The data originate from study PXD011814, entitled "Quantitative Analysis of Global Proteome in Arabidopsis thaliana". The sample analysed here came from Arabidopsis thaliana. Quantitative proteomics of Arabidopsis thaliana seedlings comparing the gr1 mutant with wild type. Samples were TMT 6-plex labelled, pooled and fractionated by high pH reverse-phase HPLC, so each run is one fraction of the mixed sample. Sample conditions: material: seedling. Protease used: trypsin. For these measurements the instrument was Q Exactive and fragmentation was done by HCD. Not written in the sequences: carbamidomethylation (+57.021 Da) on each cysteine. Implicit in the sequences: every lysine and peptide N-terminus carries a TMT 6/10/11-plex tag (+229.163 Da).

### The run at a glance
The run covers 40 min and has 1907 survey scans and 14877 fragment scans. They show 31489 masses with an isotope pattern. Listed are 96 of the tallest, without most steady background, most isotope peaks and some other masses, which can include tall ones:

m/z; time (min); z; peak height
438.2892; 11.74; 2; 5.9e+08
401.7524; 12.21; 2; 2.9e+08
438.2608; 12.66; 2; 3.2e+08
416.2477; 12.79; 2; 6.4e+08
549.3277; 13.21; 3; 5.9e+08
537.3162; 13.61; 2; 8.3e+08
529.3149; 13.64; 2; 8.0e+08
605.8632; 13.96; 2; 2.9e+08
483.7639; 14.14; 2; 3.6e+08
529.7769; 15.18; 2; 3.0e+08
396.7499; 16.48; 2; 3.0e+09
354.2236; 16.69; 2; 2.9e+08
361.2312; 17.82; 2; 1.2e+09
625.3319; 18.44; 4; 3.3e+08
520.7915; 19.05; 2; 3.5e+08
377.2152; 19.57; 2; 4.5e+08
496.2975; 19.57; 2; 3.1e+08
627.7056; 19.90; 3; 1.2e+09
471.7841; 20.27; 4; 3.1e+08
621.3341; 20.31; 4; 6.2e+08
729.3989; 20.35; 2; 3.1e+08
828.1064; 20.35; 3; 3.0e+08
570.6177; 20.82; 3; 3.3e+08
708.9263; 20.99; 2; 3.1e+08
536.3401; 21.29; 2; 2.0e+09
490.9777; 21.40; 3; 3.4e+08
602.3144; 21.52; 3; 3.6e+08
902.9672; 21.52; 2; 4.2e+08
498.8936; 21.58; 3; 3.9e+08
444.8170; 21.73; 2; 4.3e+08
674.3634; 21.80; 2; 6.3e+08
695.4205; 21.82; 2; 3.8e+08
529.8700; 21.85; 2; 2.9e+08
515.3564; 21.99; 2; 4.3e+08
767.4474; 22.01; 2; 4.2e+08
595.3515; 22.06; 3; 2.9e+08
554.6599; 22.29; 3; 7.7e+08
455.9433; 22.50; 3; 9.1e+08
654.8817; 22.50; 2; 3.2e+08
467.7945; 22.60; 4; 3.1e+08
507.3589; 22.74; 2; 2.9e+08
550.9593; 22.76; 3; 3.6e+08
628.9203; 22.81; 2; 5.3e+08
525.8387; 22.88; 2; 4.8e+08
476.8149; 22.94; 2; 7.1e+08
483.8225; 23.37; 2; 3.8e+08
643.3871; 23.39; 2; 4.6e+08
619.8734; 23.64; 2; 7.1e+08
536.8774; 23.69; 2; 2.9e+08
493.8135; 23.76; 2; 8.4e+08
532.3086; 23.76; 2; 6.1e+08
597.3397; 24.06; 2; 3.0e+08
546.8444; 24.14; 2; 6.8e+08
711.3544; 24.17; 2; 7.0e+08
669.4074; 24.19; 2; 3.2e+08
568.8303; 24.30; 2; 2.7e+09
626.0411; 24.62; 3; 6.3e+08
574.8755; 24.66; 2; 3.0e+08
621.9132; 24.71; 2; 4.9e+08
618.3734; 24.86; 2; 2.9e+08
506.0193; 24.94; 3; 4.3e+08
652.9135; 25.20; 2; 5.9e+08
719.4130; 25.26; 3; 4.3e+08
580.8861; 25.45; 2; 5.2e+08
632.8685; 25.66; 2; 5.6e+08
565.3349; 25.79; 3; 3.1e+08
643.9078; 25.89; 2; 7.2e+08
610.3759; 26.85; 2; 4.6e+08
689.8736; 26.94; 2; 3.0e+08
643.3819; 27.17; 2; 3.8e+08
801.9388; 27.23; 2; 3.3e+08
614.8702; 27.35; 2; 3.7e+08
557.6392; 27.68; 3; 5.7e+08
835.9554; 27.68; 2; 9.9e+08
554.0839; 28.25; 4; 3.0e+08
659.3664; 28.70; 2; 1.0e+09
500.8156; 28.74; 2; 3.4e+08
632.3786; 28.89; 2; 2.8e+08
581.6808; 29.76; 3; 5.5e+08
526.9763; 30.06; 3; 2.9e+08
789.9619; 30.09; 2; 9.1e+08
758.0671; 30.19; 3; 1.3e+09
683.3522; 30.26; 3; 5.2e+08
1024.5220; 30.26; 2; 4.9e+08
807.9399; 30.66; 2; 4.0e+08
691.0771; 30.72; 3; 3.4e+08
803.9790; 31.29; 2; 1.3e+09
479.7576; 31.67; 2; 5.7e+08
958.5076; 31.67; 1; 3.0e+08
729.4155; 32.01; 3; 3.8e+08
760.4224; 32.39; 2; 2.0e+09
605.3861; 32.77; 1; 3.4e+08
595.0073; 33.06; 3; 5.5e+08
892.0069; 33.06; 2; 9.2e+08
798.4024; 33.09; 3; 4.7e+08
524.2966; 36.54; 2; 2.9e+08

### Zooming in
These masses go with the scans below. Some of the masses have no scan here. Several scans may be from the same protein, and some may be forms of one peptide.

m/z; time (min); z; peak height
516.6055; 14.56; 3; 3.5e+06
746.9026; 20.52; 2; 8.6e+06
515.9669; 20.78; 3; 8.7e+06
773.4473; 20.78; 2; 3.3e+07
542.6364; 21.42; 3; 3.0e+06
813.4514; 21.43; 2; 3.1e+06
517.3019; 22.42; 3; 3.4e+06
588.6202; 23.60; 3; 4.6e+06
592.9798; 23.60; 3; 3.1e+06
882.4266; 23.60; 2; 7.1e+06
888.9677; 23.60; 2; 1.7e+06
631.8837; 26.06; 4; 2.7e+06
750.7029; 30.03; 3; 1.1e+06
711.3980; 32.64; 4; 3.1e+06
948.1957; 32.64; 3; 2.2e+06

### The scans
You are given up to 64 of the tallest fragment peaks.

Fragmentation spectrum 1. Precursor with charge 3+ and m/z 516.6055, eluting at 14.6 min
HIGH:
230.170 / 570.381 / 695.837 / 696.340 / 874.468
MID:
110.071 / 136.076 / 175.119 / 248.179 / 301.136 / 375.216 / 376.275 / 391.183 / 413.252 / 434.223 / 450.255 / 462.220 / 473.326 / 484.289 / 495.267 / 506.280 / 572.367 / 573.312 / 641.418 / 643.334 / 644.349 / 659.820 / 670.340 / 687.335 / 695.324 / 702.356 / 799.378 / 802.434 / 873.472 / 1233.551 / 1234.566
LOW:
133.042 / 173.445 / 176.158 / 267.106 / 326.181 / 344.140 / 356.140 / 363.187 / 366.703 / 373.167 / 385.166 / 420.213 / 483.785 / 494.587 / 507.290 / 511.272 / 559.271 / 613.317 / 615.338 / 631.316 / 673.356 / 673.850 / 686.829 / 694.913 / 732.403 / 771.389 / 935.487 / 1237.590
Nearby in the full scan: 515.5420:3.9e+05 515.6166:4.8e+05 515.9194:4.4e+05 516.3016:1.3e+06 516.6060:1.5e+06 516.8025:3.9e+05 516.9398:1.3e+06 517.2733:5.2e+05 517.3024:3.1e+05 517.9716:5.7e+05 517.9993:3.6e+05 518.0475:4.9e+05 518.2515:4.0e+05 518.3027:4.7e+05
Best match: GYYGECGKR 0.85
Source protein: Alanine aminotransferase 1, mitochondrial (ALAAT1, F4I7I0) (or a close relative)
Peak annotations: tag ion = 230.170, y_4^2 = 375.216, b_5 = 799.378, b_4 = 670.340, y_1 = 175.119, b_2 = 450.255, imm Y = 136.076, y_3-NH3 = 572.367, b_3 = 613.317, y_4-NH3 = 732.403, imm C(cam) = 133.042, a_5 = 771.389, y_8^2 = 631.316, y_4-NH3^2 = 366.703, y_6 = 935.487

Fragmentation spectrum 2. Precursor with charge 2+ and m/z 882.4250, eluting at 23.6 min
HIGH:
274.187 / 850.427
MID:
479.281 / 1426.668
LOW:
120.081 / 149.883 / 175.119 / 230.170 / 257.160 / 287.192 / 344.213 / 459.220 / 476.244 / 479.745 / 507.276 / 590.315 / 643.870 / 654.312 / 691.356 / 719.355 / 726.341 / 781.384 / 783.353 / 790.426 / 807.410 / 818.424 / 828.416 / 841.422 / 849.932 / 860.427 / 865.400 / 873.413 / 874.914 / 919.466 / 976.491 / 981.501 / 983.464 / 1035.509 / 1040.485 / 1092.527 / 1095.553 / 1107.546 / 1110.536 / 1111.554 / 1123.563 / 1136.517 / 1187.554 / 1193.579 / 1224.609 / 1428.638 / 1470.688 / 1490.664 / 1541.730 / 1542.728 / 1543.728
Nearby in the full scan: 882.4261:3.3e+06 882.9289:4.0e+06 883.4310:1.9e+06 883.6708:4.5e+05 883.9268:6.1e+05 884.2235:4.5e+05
Best match: GGYM[+15.9949]EVTGFTSDVR 0.99
Source protein: Alanine aminotransferase 1, mitochondrial (ALAAT1, F4I7I0) (or a close relative)
Peak annotations: precursor-CH4SO^2 = 850.427, y_2 = 274.187, a_3 = 479.281, b_12-CH4SO = 1426.668, y_1 = 175.119, b_5-CH4SO = 719.355, tag ion = 230.170, b_6-CH4SO = 818.424, y_9 = 981.501, b_3 = 507.276, b_7-CH4SO = 919.466, y_7 = 781.384, b_8-CH4SO = 976.491, y_11-CH4SO = 1193.579, b_5 = 783.353, b_1 = 287.192, y_2-NH3 = 257.160, b_2 = 344.213, y_10 = 1110.536, b_9-CH4SO = 1123.563, b_4-CH4SO = 590.315, b_12 = 1490.664, y_10-H2O = 1092.527, imm F = 120.081, b_10-CH4SO = 1224.609, b_8 = 1040.485, y_8-NH3 = 865.400, precursor-H2O^2 = 873.413, b_7 = 983.464, b_9 = 1187.554, y_4 = 476.244, y_4-NH3 = 459.220, b_4 = 654.312

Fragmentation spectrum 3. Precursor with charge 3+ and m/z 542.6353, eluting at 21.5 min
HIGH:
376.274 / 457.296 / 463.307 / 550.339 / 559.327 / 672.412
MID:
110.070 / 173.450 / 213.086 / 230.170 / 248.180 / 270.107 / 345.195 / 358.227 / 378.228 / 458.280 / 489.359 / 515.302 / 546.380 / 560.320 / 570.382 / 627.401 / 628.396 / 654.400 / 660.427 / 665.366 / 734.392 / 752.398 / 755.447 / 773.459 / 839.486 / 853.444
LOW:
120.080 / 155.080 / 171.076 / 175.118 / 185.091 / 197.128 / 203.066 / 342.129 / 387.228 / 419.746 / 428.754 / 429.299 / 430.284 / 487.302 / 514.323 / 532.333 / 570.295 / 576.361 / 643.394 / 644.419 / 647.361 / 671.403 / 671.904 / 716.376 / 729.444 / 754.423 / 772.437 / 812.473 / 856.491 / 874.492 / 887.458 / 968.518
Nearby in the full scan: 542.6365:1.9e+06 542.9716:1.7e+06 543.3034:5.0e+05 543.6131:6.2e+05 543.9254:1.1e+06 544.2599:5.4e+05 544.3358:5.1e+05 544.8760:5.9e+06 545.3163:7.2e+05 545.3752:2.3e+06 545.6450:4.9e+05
Best match: DITLTTSDSSK 0.99
Source protein: Bifunctional dihydrofolate reductase-thymidylate synthase 1 (THY-1, Q05762)
Peak annotations: y_1 = 376.274, b_3 = 559.327, b_4 = 672.412, y_3 = 550.339, y_2 = 463.307, y_4 = 665.366, tag ion = 230.170, y_5 = 752.398, b_5 = 773.459, b_2 = 458.280, b_5-H2O = 755.447, y_6 = 853.444, y_5-H2O = 734.392, b_4-H2O = 654.400, b_1 = 345.195, y_4-H2O = 647.361, a_4 = 644.419, SD internal = 203.066, a_2 = 430.284, b_6-H2O = 856.491, y_3-H2O = 532.333
Apparently also in the isolation window: QVIGPDENGLK/3 at m/z 543.32, with b_2 = 457.296, y_2 = 489.359, y_3 = 546.380, b_3 = 570.382, b_4 = 627.401, y_4 = 660.427, b_6 = 839.486, b_7 = 968.518

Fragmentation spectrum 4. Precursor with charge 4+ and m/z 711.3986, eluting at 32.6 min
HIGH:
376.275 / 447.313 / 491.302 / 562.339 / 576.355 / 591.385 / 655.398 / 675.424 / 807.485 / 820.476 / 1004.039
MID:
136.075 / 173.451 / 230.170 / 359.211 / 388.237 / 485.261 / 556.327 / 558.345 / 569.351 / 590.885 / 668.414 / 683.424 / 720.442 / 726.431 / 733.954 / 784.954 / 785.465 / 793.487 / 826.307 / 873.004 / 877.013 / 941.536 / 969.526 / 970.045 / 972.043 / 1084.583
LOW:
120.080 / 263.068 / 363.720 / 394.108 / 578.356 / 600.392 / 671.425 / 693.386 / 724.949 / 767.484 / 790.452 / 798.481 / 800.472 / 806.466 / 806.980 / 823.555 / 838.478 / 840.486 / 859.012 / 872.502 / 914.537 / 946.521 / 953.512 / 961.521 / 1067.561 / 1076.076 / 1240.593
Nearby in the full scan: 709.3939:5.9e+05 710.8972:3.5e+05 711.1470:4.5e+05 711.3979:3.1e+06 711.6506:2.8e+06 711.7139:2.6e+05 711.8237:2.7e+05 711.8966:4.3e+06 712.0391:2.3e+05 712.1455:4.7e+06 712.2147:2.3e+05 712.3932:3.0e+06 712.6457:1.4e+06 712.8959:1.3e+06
Best match: GTPAVANEIKEALEGNDVEAK 0.99
Source protein: Coatomer subunit beta-1 (At4g31480, Q9SV21) (or a close relative)
Peak annotations: y_3 = 576.355, y_1 = 376.275, y_4 = 675.424, b_12^2 = 820.476, y_2 = 447.313, b_5 = 655.398, b_13^2 = 877.013, b_4 = 556.327, b_17^2 = 1084.583, tag ion = 230.170, b_11^2 = 784.954, b_10^2 = 720.442, b_6 = 726.431, b_14^2 = 941.536, y_3-H2O = 558.345, b_8 = 969.526, b_2 = 388.237, b_15^2 = 970.045, b_17-NH3^2 = 1076.076, y_7 = 961.521, b_7 = 840.486, IKEA internal = 671.425, y_5 = 790.452, EIK internal = 600.392

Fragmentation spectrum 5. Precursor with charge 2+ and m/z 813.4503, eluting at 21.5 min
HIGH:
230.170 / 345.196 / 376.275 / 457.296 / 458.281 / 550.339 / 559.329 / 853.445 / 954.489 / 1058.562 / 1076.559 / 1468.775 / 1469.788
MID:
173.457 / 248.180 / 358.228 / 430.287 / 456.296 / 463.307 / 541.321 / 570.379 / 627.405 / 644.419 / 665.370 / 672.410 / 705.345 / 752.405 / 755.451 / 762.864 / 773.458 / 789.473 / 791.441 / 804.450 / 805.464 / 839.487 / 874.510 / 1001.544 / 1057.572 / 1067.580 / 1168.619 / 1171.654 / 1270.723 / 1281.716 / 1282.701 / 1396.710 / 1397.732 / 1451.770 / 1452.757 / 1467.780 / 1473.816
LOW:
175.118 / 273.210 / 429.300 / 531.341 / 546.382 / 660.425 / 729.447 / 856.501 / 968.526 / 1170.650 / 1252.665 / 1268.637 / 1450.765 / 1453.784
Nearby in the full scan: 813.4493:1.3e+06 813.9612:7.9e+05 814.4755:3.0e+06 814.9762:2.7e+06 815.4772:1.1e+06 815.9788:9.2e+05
Same neutral mass as scan 3, at another charge and at about the same time. The peaks in common include that scan's b_4, b_5, y_1, y_2, y_3, y_4, y_5 and y_6.
Best match: DITLTTSDSSK 0.99
Source protein: Bifunctional dihydrofolate reductase-thymidylate synthase 1 (THY-1, Q05762)
Peak annotations: tag ion = 230.170, b_1 = 345.196, y_3 = 550.339, b_8-H2O = 1058.562, y_7 = 954.489, b_3 = 559.329, y_1 = 376.275, b_8 = 1076.559, y_6 = 853.445, b_2 = 458.281, y_9 = 1168.619, precursor-H2O^2 = 804.450, b_4 = 672.410, y_5 = 752.405, b_5 = 773.458, y_8 = 1067.580, a_2 = 430.287, y_10 = 1281.716, y_4 = 665.370, b_6 = 874.510, a_4 = 644.419, y_2 = 463.307, b_5-H2O = 755.451, b_3-H2O = 541.321, a_3 = 531.341, b_6-H2O = 856.501

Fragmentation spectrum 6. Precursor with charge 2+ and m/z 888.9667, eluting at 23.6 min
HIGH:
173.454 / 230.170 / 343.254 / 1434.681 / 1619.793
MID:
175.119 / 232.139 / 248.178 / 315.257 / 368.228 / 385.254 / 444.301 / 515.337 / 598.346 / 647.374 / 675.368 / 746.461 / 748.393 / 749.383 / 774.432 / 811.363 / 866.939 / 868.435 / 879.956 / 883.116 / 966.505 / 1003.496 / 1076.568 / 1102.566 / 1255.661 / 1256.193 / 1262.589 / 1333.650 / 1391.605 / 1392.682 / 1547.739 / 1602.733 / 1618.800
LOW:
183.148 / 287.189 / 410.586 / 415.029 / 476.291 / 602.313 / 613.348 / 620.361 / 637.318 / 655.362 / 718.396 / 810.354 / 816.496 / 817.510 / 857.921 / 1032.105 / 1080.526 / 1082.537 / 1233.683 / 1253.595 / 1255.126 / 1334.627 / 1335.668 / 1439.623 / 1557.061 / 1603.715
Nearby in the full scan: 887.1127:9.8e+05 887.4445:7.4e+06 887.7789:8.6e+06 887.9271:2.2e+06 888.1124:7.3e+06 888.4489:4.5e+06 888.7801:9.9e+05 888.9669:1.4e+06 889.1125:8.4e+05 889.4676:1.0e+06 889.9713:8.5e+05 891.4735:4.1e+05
Best match: LTACVSSQVGCPLR 0.99
Source protein: Radical SAM superfamily protein (At2g39670, F4IVY6)
Peak annotations: tag ion = 230.170, b_1 = 343.254, y_13 = 1434.681, y_9 = 1003.496, a_1 = 315.257, y_1 = 175.119, y_12 = 1333.650, b_4 = 675.368, precursor-H2O^2 = 879.956, y_11 = 1262.589, y_3-NH3 = 368.228, b_2 = 444.301, y_10 = 1102.566, b_3 = 515.337, b_8 = 1076.568, a_4 = 647.374, b_11 = 1392.682, y_3 = 385.254, b_5 = 774.432, y_5 = 602.313

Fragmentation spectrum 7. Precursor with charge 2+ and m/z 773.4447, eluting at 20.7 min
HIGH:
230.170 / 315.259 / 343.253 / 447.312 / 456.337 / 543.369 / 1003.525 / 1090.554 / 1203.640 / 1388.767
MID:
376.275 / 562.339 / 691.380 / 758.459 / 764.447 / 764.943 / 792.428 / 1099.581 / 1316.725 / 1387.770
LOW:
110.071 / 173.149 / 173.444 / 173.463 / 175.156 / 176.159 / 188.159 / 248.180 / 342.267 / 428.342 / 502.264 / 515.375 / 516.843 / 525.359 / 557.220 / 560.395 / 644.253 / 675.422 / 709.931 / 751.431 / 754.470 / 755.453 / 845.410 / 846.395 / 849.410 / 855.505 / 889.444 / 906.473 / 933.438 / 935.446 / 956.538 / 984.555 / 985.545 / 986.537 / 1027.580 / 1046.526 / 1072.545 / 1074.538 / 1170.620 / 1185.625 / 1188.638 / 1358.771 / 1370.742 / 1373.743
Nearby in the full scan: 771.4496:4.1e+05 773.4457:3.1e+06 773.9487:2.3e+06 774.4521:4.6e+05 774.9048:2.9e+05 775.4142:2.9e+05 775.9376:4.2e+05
Best match: IISPNTEDAK 0.99
Source protein: 26S proteasome regulatory subunit 7 homolog A (RPT1A, Q9SSB5) (or a close relative)
Peak annotations: tag ion = 230.170, y_2 = 447.312, b_1 = 343.253, y_7 = 1003.525, b_2 = 456.337, b_3 = 543.369, y_8 = 1090.554, y_9 = 1203.640, a_1 = 315.259, b_8 = 1099.581, y_1 = 376.275, precursor-H2O^2 iso1 = 764.943, y_3 = 562.339, precursor-H2O^2 = 764.447, y_5 = 792.428, y_4 = 691.380, b_7 = 984.555, y_6 = 906.473, a_2 = 428.342, b_9 = 1170.620, a_3 = 515.375, b_5 = 754.470, PNTED internal = 557.220, y_8-H2O = 1072.545, b_3-H2O = 525.359, b_6 = 855.505, y_9-H2O = 1185.625, y_7^2 = 502.264, y_6-NH3 = 889.444

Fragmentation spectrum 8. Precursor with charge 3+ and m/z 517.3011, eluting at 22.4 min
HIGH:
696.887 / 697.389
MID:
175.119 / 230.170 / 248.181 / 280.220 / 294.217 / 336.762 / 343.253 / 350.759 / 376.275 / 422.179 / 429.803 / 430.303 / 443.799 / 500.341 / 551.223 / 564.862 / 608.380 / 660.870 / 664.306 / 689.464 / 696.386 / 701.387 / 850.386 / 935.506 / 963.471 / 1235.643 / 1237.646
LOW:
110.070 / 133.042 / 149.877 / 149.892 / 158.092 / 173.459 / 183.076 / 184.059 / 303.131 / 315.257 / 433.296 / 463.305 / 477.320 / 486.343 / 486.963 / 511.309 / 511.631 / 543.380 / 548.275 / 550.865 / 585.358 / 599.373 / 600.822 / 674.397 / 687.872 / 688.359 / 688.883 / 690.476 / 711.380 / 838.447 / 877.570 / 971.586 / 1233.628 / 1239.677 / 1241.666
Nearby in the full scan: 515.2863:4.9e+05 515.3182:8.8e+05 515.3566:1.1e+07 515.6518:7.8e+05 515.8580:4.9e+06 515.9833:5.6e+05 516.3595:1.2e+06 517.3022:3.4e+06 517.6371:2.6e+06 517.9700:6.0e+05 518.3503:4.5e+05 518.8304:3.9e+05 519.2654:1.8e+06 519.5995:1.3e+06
Best match: KIWLESCR 0.99
Source protein: Coatomer subunit beta-1 (At4g31480, Q9SV21) (or a close relative)
Peak annotations: tag ion = 230.170, y_1 = 175.119, b_5^2 = 564.862, y_6 = 850.386, b_3^2 = 443.799, y_5 = 664.306, y_3 = 422.179, b_1^2 = 294.217, b_6^2 = 608.380, b_2^2 = 350.759, y_7 = 963.471, b_4^2 = 500.341, y_4 = 551.223, b_6-H2O^2 = 599.373, y_1-NH3 = 158.092, imm C(cam) = 133.042, precursor-NH3^3 = 511.631

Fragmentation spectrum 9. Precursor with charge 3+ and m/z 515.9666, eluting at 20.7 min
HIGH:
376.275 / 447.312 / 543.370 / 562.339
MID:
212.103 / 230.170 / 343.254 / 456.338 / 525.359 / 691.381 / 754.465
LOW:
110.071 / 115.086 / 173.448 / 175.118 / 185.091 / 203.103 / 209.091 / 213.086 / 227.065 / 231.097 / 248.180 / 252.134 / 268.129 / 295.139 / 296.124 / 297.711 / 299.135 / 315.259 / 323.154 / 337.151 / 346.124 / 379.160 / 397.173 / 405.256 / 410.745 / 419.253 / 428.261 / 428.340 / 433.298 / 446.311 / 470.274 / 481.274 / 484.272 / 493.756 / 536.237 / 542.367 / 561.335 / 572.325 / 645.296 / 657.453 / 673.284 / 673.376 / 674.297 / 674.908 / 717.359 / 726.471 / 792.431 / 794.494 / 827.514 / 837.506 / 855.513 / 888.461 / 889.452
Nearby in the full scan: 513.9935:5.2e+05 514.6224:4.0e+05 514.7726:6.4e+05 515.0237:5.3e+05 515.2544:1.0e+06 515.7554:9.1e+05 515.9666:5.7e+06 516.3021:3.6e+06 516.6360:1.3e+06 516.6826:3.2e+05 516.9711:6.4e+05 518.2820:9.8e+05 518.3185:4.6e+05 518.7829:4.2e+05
Same neutral mass as scan 7, in a different charge state and at about the same time. Shared peaks include that scan's b_3, b_5, b_6, y_1, y_2, y_3, y_4 and y_5.
Best match: IISPNTEDAK 0.99
Source protein: 26S proteasome regulatory subunit 7 homolog A (RPT1A, Q9SSB5) (or a close relative)
Peak annotations: b_3 = 543.370, y_3 = 562.339, y_2 = 447.312, y_1 = 376.275, b_2 = 456.338, b_5 = 754.465, b_3-H2O = 525.359, tag ion = 230.170, b_1 = 343.254, y_4 = 691.381, PN internal = 212.103, a_1 = 315.259, y_5 = 792.431, y_4-H2O = 673.376, TE-CO internal = 203.103, b_6-H2O = 837.506, a_5 = 726.471, SP internal = 185.091, b_6 = 855.513, a_2 = 428.340, y_6-NH3 = 889.452, TE internal = 231.097, TE-H2O internal = 213.086, y_6-H2O = 888.461, y_7-NH3^2 = 493.756, SPN internal = 299.135, TED internal = 346.124, a_6 = 827.514

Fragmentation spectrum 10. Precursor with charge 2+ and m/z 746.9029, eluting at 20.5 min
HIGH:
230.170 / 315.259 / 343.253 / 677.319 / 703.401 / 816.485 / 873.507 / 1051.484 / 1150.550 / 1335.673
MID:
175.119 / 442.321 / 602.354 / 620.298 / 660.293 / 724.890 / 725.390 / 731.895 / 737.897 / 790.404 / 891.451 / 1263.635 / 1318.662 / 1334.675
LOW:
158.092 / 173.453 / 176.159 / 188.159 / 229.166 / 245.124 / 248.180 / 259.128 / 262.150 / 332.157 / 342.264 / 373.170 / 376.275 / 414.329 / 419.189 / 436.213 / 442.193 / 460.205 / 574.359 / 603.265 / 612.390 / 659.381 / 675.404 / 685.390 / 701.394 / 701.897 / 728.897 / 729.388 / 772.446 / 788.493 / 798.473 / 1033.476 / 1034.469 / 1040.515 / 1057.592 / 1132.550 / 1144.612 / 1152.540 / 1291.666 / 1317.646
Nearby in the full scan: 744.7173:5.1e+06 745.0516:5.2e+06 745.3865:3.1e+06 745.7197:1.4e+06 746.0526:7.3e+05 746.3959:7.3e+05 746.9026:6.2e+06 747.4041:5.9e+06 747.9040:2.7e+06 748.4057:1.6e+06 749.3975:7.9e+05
Best match: IVCTIGPSSSSR 0.99
Source protein: Plastidial pyruvate kinase 3, chloroplastic (PKP3, Q93Z53)
Peak annotations: y_11 = 1150.550, tag ion = 230.170, b_1 = 343.253, y_10 = 1051.484, a_1 = 315.259, b_5 = 816.485, b_4 = 703.401, b_6 = 873.507, y_7 = 677.319, precursor-H2O^2 = 737.897, b_2 = 442.321, y_1 = 175.119, y_9 = 891.451, y_7-NH3 = 660.293, b_3 = 602.354, y_8 = 790.404, y_6 = 620.298, a_4 = 675.404, a_5 = 788.493, b_5-H2O = 798.473, y_6-NH3 = 603.265, y_1-NH3 = 158.092, y_2 = 262.150, b_4-H2O = 685.390, b_8 = 1057.592, a_2 = 414.329, y_2-NH3 = 245.124, b_9 = 1144.612, a_3 = 574.359, y_11-H2O = 1132.550, y_4 = 436.213, y_3-NH3 = 332.157, y_10-H2O = 1033.476, y_4-NH3 = 419.189

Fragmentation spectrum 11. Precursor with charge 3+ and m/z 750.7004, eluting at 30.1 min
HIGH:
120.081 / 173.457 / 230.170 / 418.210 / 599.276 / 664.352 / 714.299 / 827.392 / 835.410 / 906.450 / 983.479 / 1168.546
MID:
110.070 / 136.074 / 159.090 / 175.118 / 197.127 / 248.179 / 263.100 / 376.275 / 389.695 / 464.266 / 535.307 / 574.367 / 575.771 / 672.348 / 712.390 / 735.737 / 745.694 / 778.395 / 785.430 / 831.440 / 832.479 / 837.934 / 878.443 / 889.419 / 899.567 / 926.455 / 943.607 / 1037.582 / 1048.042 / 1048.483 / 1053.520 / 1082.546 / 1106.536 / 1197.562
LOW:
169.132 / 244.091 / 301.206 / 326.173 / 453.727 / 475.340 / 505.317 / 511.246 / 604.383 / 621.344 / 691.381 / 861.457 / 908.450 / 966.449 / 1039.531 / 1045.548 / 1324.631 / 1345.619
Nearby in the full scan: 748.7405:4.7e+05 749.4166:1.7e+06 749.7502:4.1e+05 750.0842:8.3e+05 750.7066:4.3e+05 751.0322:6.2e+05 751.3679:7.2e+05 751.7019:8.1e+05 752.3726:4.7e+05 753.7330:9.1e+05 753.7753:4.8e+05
Best match: AYAENGAFDVGVLDSSSYR 0.99
Source protein: Plastidial pyruvate kinase 3, chloroplastic (PKP3, Q93Z53)
Peak annotations: y_9 = 983.479, b_7 = 906.450, b_6 = 835.410, y_7 = 827.392, imm F = 120.081, tag ion = 230.170, y_6 = 714.299, y_5 = 599.276, b_4 = 664.352, b_9 = 1168.546, b_3 = 535.307, FD internal = 263.100, y_1 = 175.118, y_10 = 1082.546, b_5 = 778.395, b_7-NH3 = 889.419, b_2 = 464.266, y_8 = 926.455, y_11 = 1197.562, imm Y = 136.074, b_8 = 1053.520, b_11 = 1324.631, b_1 = 301.206, EN internal = 244.091, y_9-NH3 = 966.449, y_8-H2O = 908.450

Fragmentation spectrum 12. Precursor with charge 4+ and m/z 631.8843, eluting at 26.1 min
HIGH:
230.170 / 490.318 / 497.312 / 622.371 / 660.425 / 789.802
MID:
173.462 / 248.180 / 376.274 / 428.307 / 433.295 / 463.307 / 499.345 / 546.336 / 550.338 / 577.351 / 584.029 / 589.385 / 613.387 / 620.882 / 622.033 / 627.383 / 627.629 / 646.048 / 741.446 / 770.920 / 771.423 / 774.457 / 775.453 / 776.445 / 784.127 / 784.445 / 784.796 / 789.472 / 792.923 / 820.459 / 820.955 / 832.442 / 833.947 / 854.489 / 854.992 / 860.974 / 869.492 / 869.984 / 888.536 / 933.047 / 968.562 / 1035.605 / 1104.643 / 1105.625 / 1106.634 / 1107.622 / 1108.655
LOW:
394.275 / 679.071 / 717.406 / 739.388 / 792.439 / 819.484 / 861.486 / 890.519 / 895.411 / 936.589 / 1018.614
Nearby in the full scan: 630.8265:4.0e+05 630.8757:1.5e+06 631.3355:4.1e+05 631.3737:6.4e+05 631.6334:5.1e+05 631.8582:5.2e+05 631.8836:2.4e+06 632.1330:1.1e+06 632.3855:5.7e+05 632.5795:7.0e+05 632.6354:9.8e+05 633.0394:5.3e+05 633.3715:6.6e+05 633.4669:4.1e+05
Best match: KTVTEKDFLDAVNK 0.99
Source protein: 26S proteasome regulatory subunit 7 homolog A (RPT1A, Q9SSB5)
Peak annotations: b_10^3 = 622.371, tag ion = 230.170, y_2 = 490.318, b_7^3 = 497.312, y_4 = 660.425, y_1 = 376.274, b_11^3 = 646.048, y_5 = 775.453, precursor-NH3^4 = 627.629, precursor-H2O^4 = 627.383, b_8^3 = 546.336, b_9^3 = 584.029, b_11^2 = 968.562, y_3 = 589.385, y_7 = 1035.605, b_10^2 = 933.047, y_11^2 = 869.492, y_6 = 888.536, y_11-NH3^2 = 860.974, b_3^2 = 394.275, b_12^3 = 679.071

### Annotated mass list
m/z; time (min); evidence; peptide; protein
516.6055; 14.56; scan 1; GYYGECGKR; ALAAT1 (or a close relative)
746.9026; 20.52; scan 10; IVCTIGPSSSSR; PKP3
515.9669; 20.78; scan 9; IISPNTEDAK; RPT1A (or a close relative)
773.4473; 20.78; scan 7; IISPNTEDAK; RPT1A (or a close relative)
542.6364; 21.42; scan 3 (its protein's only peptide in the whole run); DITLTTSDSSK; THY-1 (rests on one peptide)
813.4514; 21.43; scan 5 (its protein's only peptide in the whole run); DITLTTSDSSK; THY-1 (rests on one peptide)
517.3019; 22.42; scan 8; KIWLESCR; At4g31480 (or a close relative)
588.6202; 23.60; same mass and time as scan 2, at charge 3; GGYM[+15.9949]EVTGFTSDVR; ALAAT1 (or a close relative)
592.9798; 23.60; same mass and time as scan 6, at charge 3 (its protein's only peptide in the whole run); LTACVSSQVGCPLR; Radical SAM superfamily protein (F4IVY6) (rests on one peptide)
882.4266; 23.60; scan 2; GGYM[+15.9949]EVTGFTSDVR; ALAAT1 (or a close relative)
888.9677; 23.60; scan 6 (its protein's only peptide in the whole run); LTACVSSQVGCPLR; Radical SAM superfamily protein (F4IVY6) (rests on one peptide)
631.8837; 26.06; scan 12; KTVTEKDFLDAVNK; RPT1A
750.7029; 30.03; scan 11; AYAENGAFDVGVLDSSSYR; PKP3
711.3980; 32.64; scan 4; GTPAVANEIKEALEGNDVEAK; At4g31480 (or a close relative)
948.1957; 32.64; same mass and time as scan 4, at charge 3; GTPAVANEIKEALEGNDVEAK; At4g31480 (or a close relative)

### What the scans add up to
- Scans 1 and 2: 2 peptides of Alanine aminotransferase 1, mitochondrial (ALAAT1, F4I7I0). These scans cover residues 361-383 of its 543 residues. Each could also come from a close relative.
- Scans 4 and 8: 2 peptides of Coatomer subunit beta-1 (At4g31480, Q9SV21). These scans cover residues 14-34 and 633-640 of its 948 residues. Each could also come from a close relative.
- Scans 7, 9 and 12: 2 peptides of 26S proteasome regulatory subunit 7 homolog A (RPT1A, Q9SSB5). These scans cover residues 94-103 and 395-408 of its 426 residues. 1 of the peptides could also come from a close relative.
- Scans 10 and 11: 2 peptides of Plastidial pyruvate kinase 3, chloroplastic (PKP3, Q93Z53). These scans cover residues 68-86 and 103-114 of its 571 residues.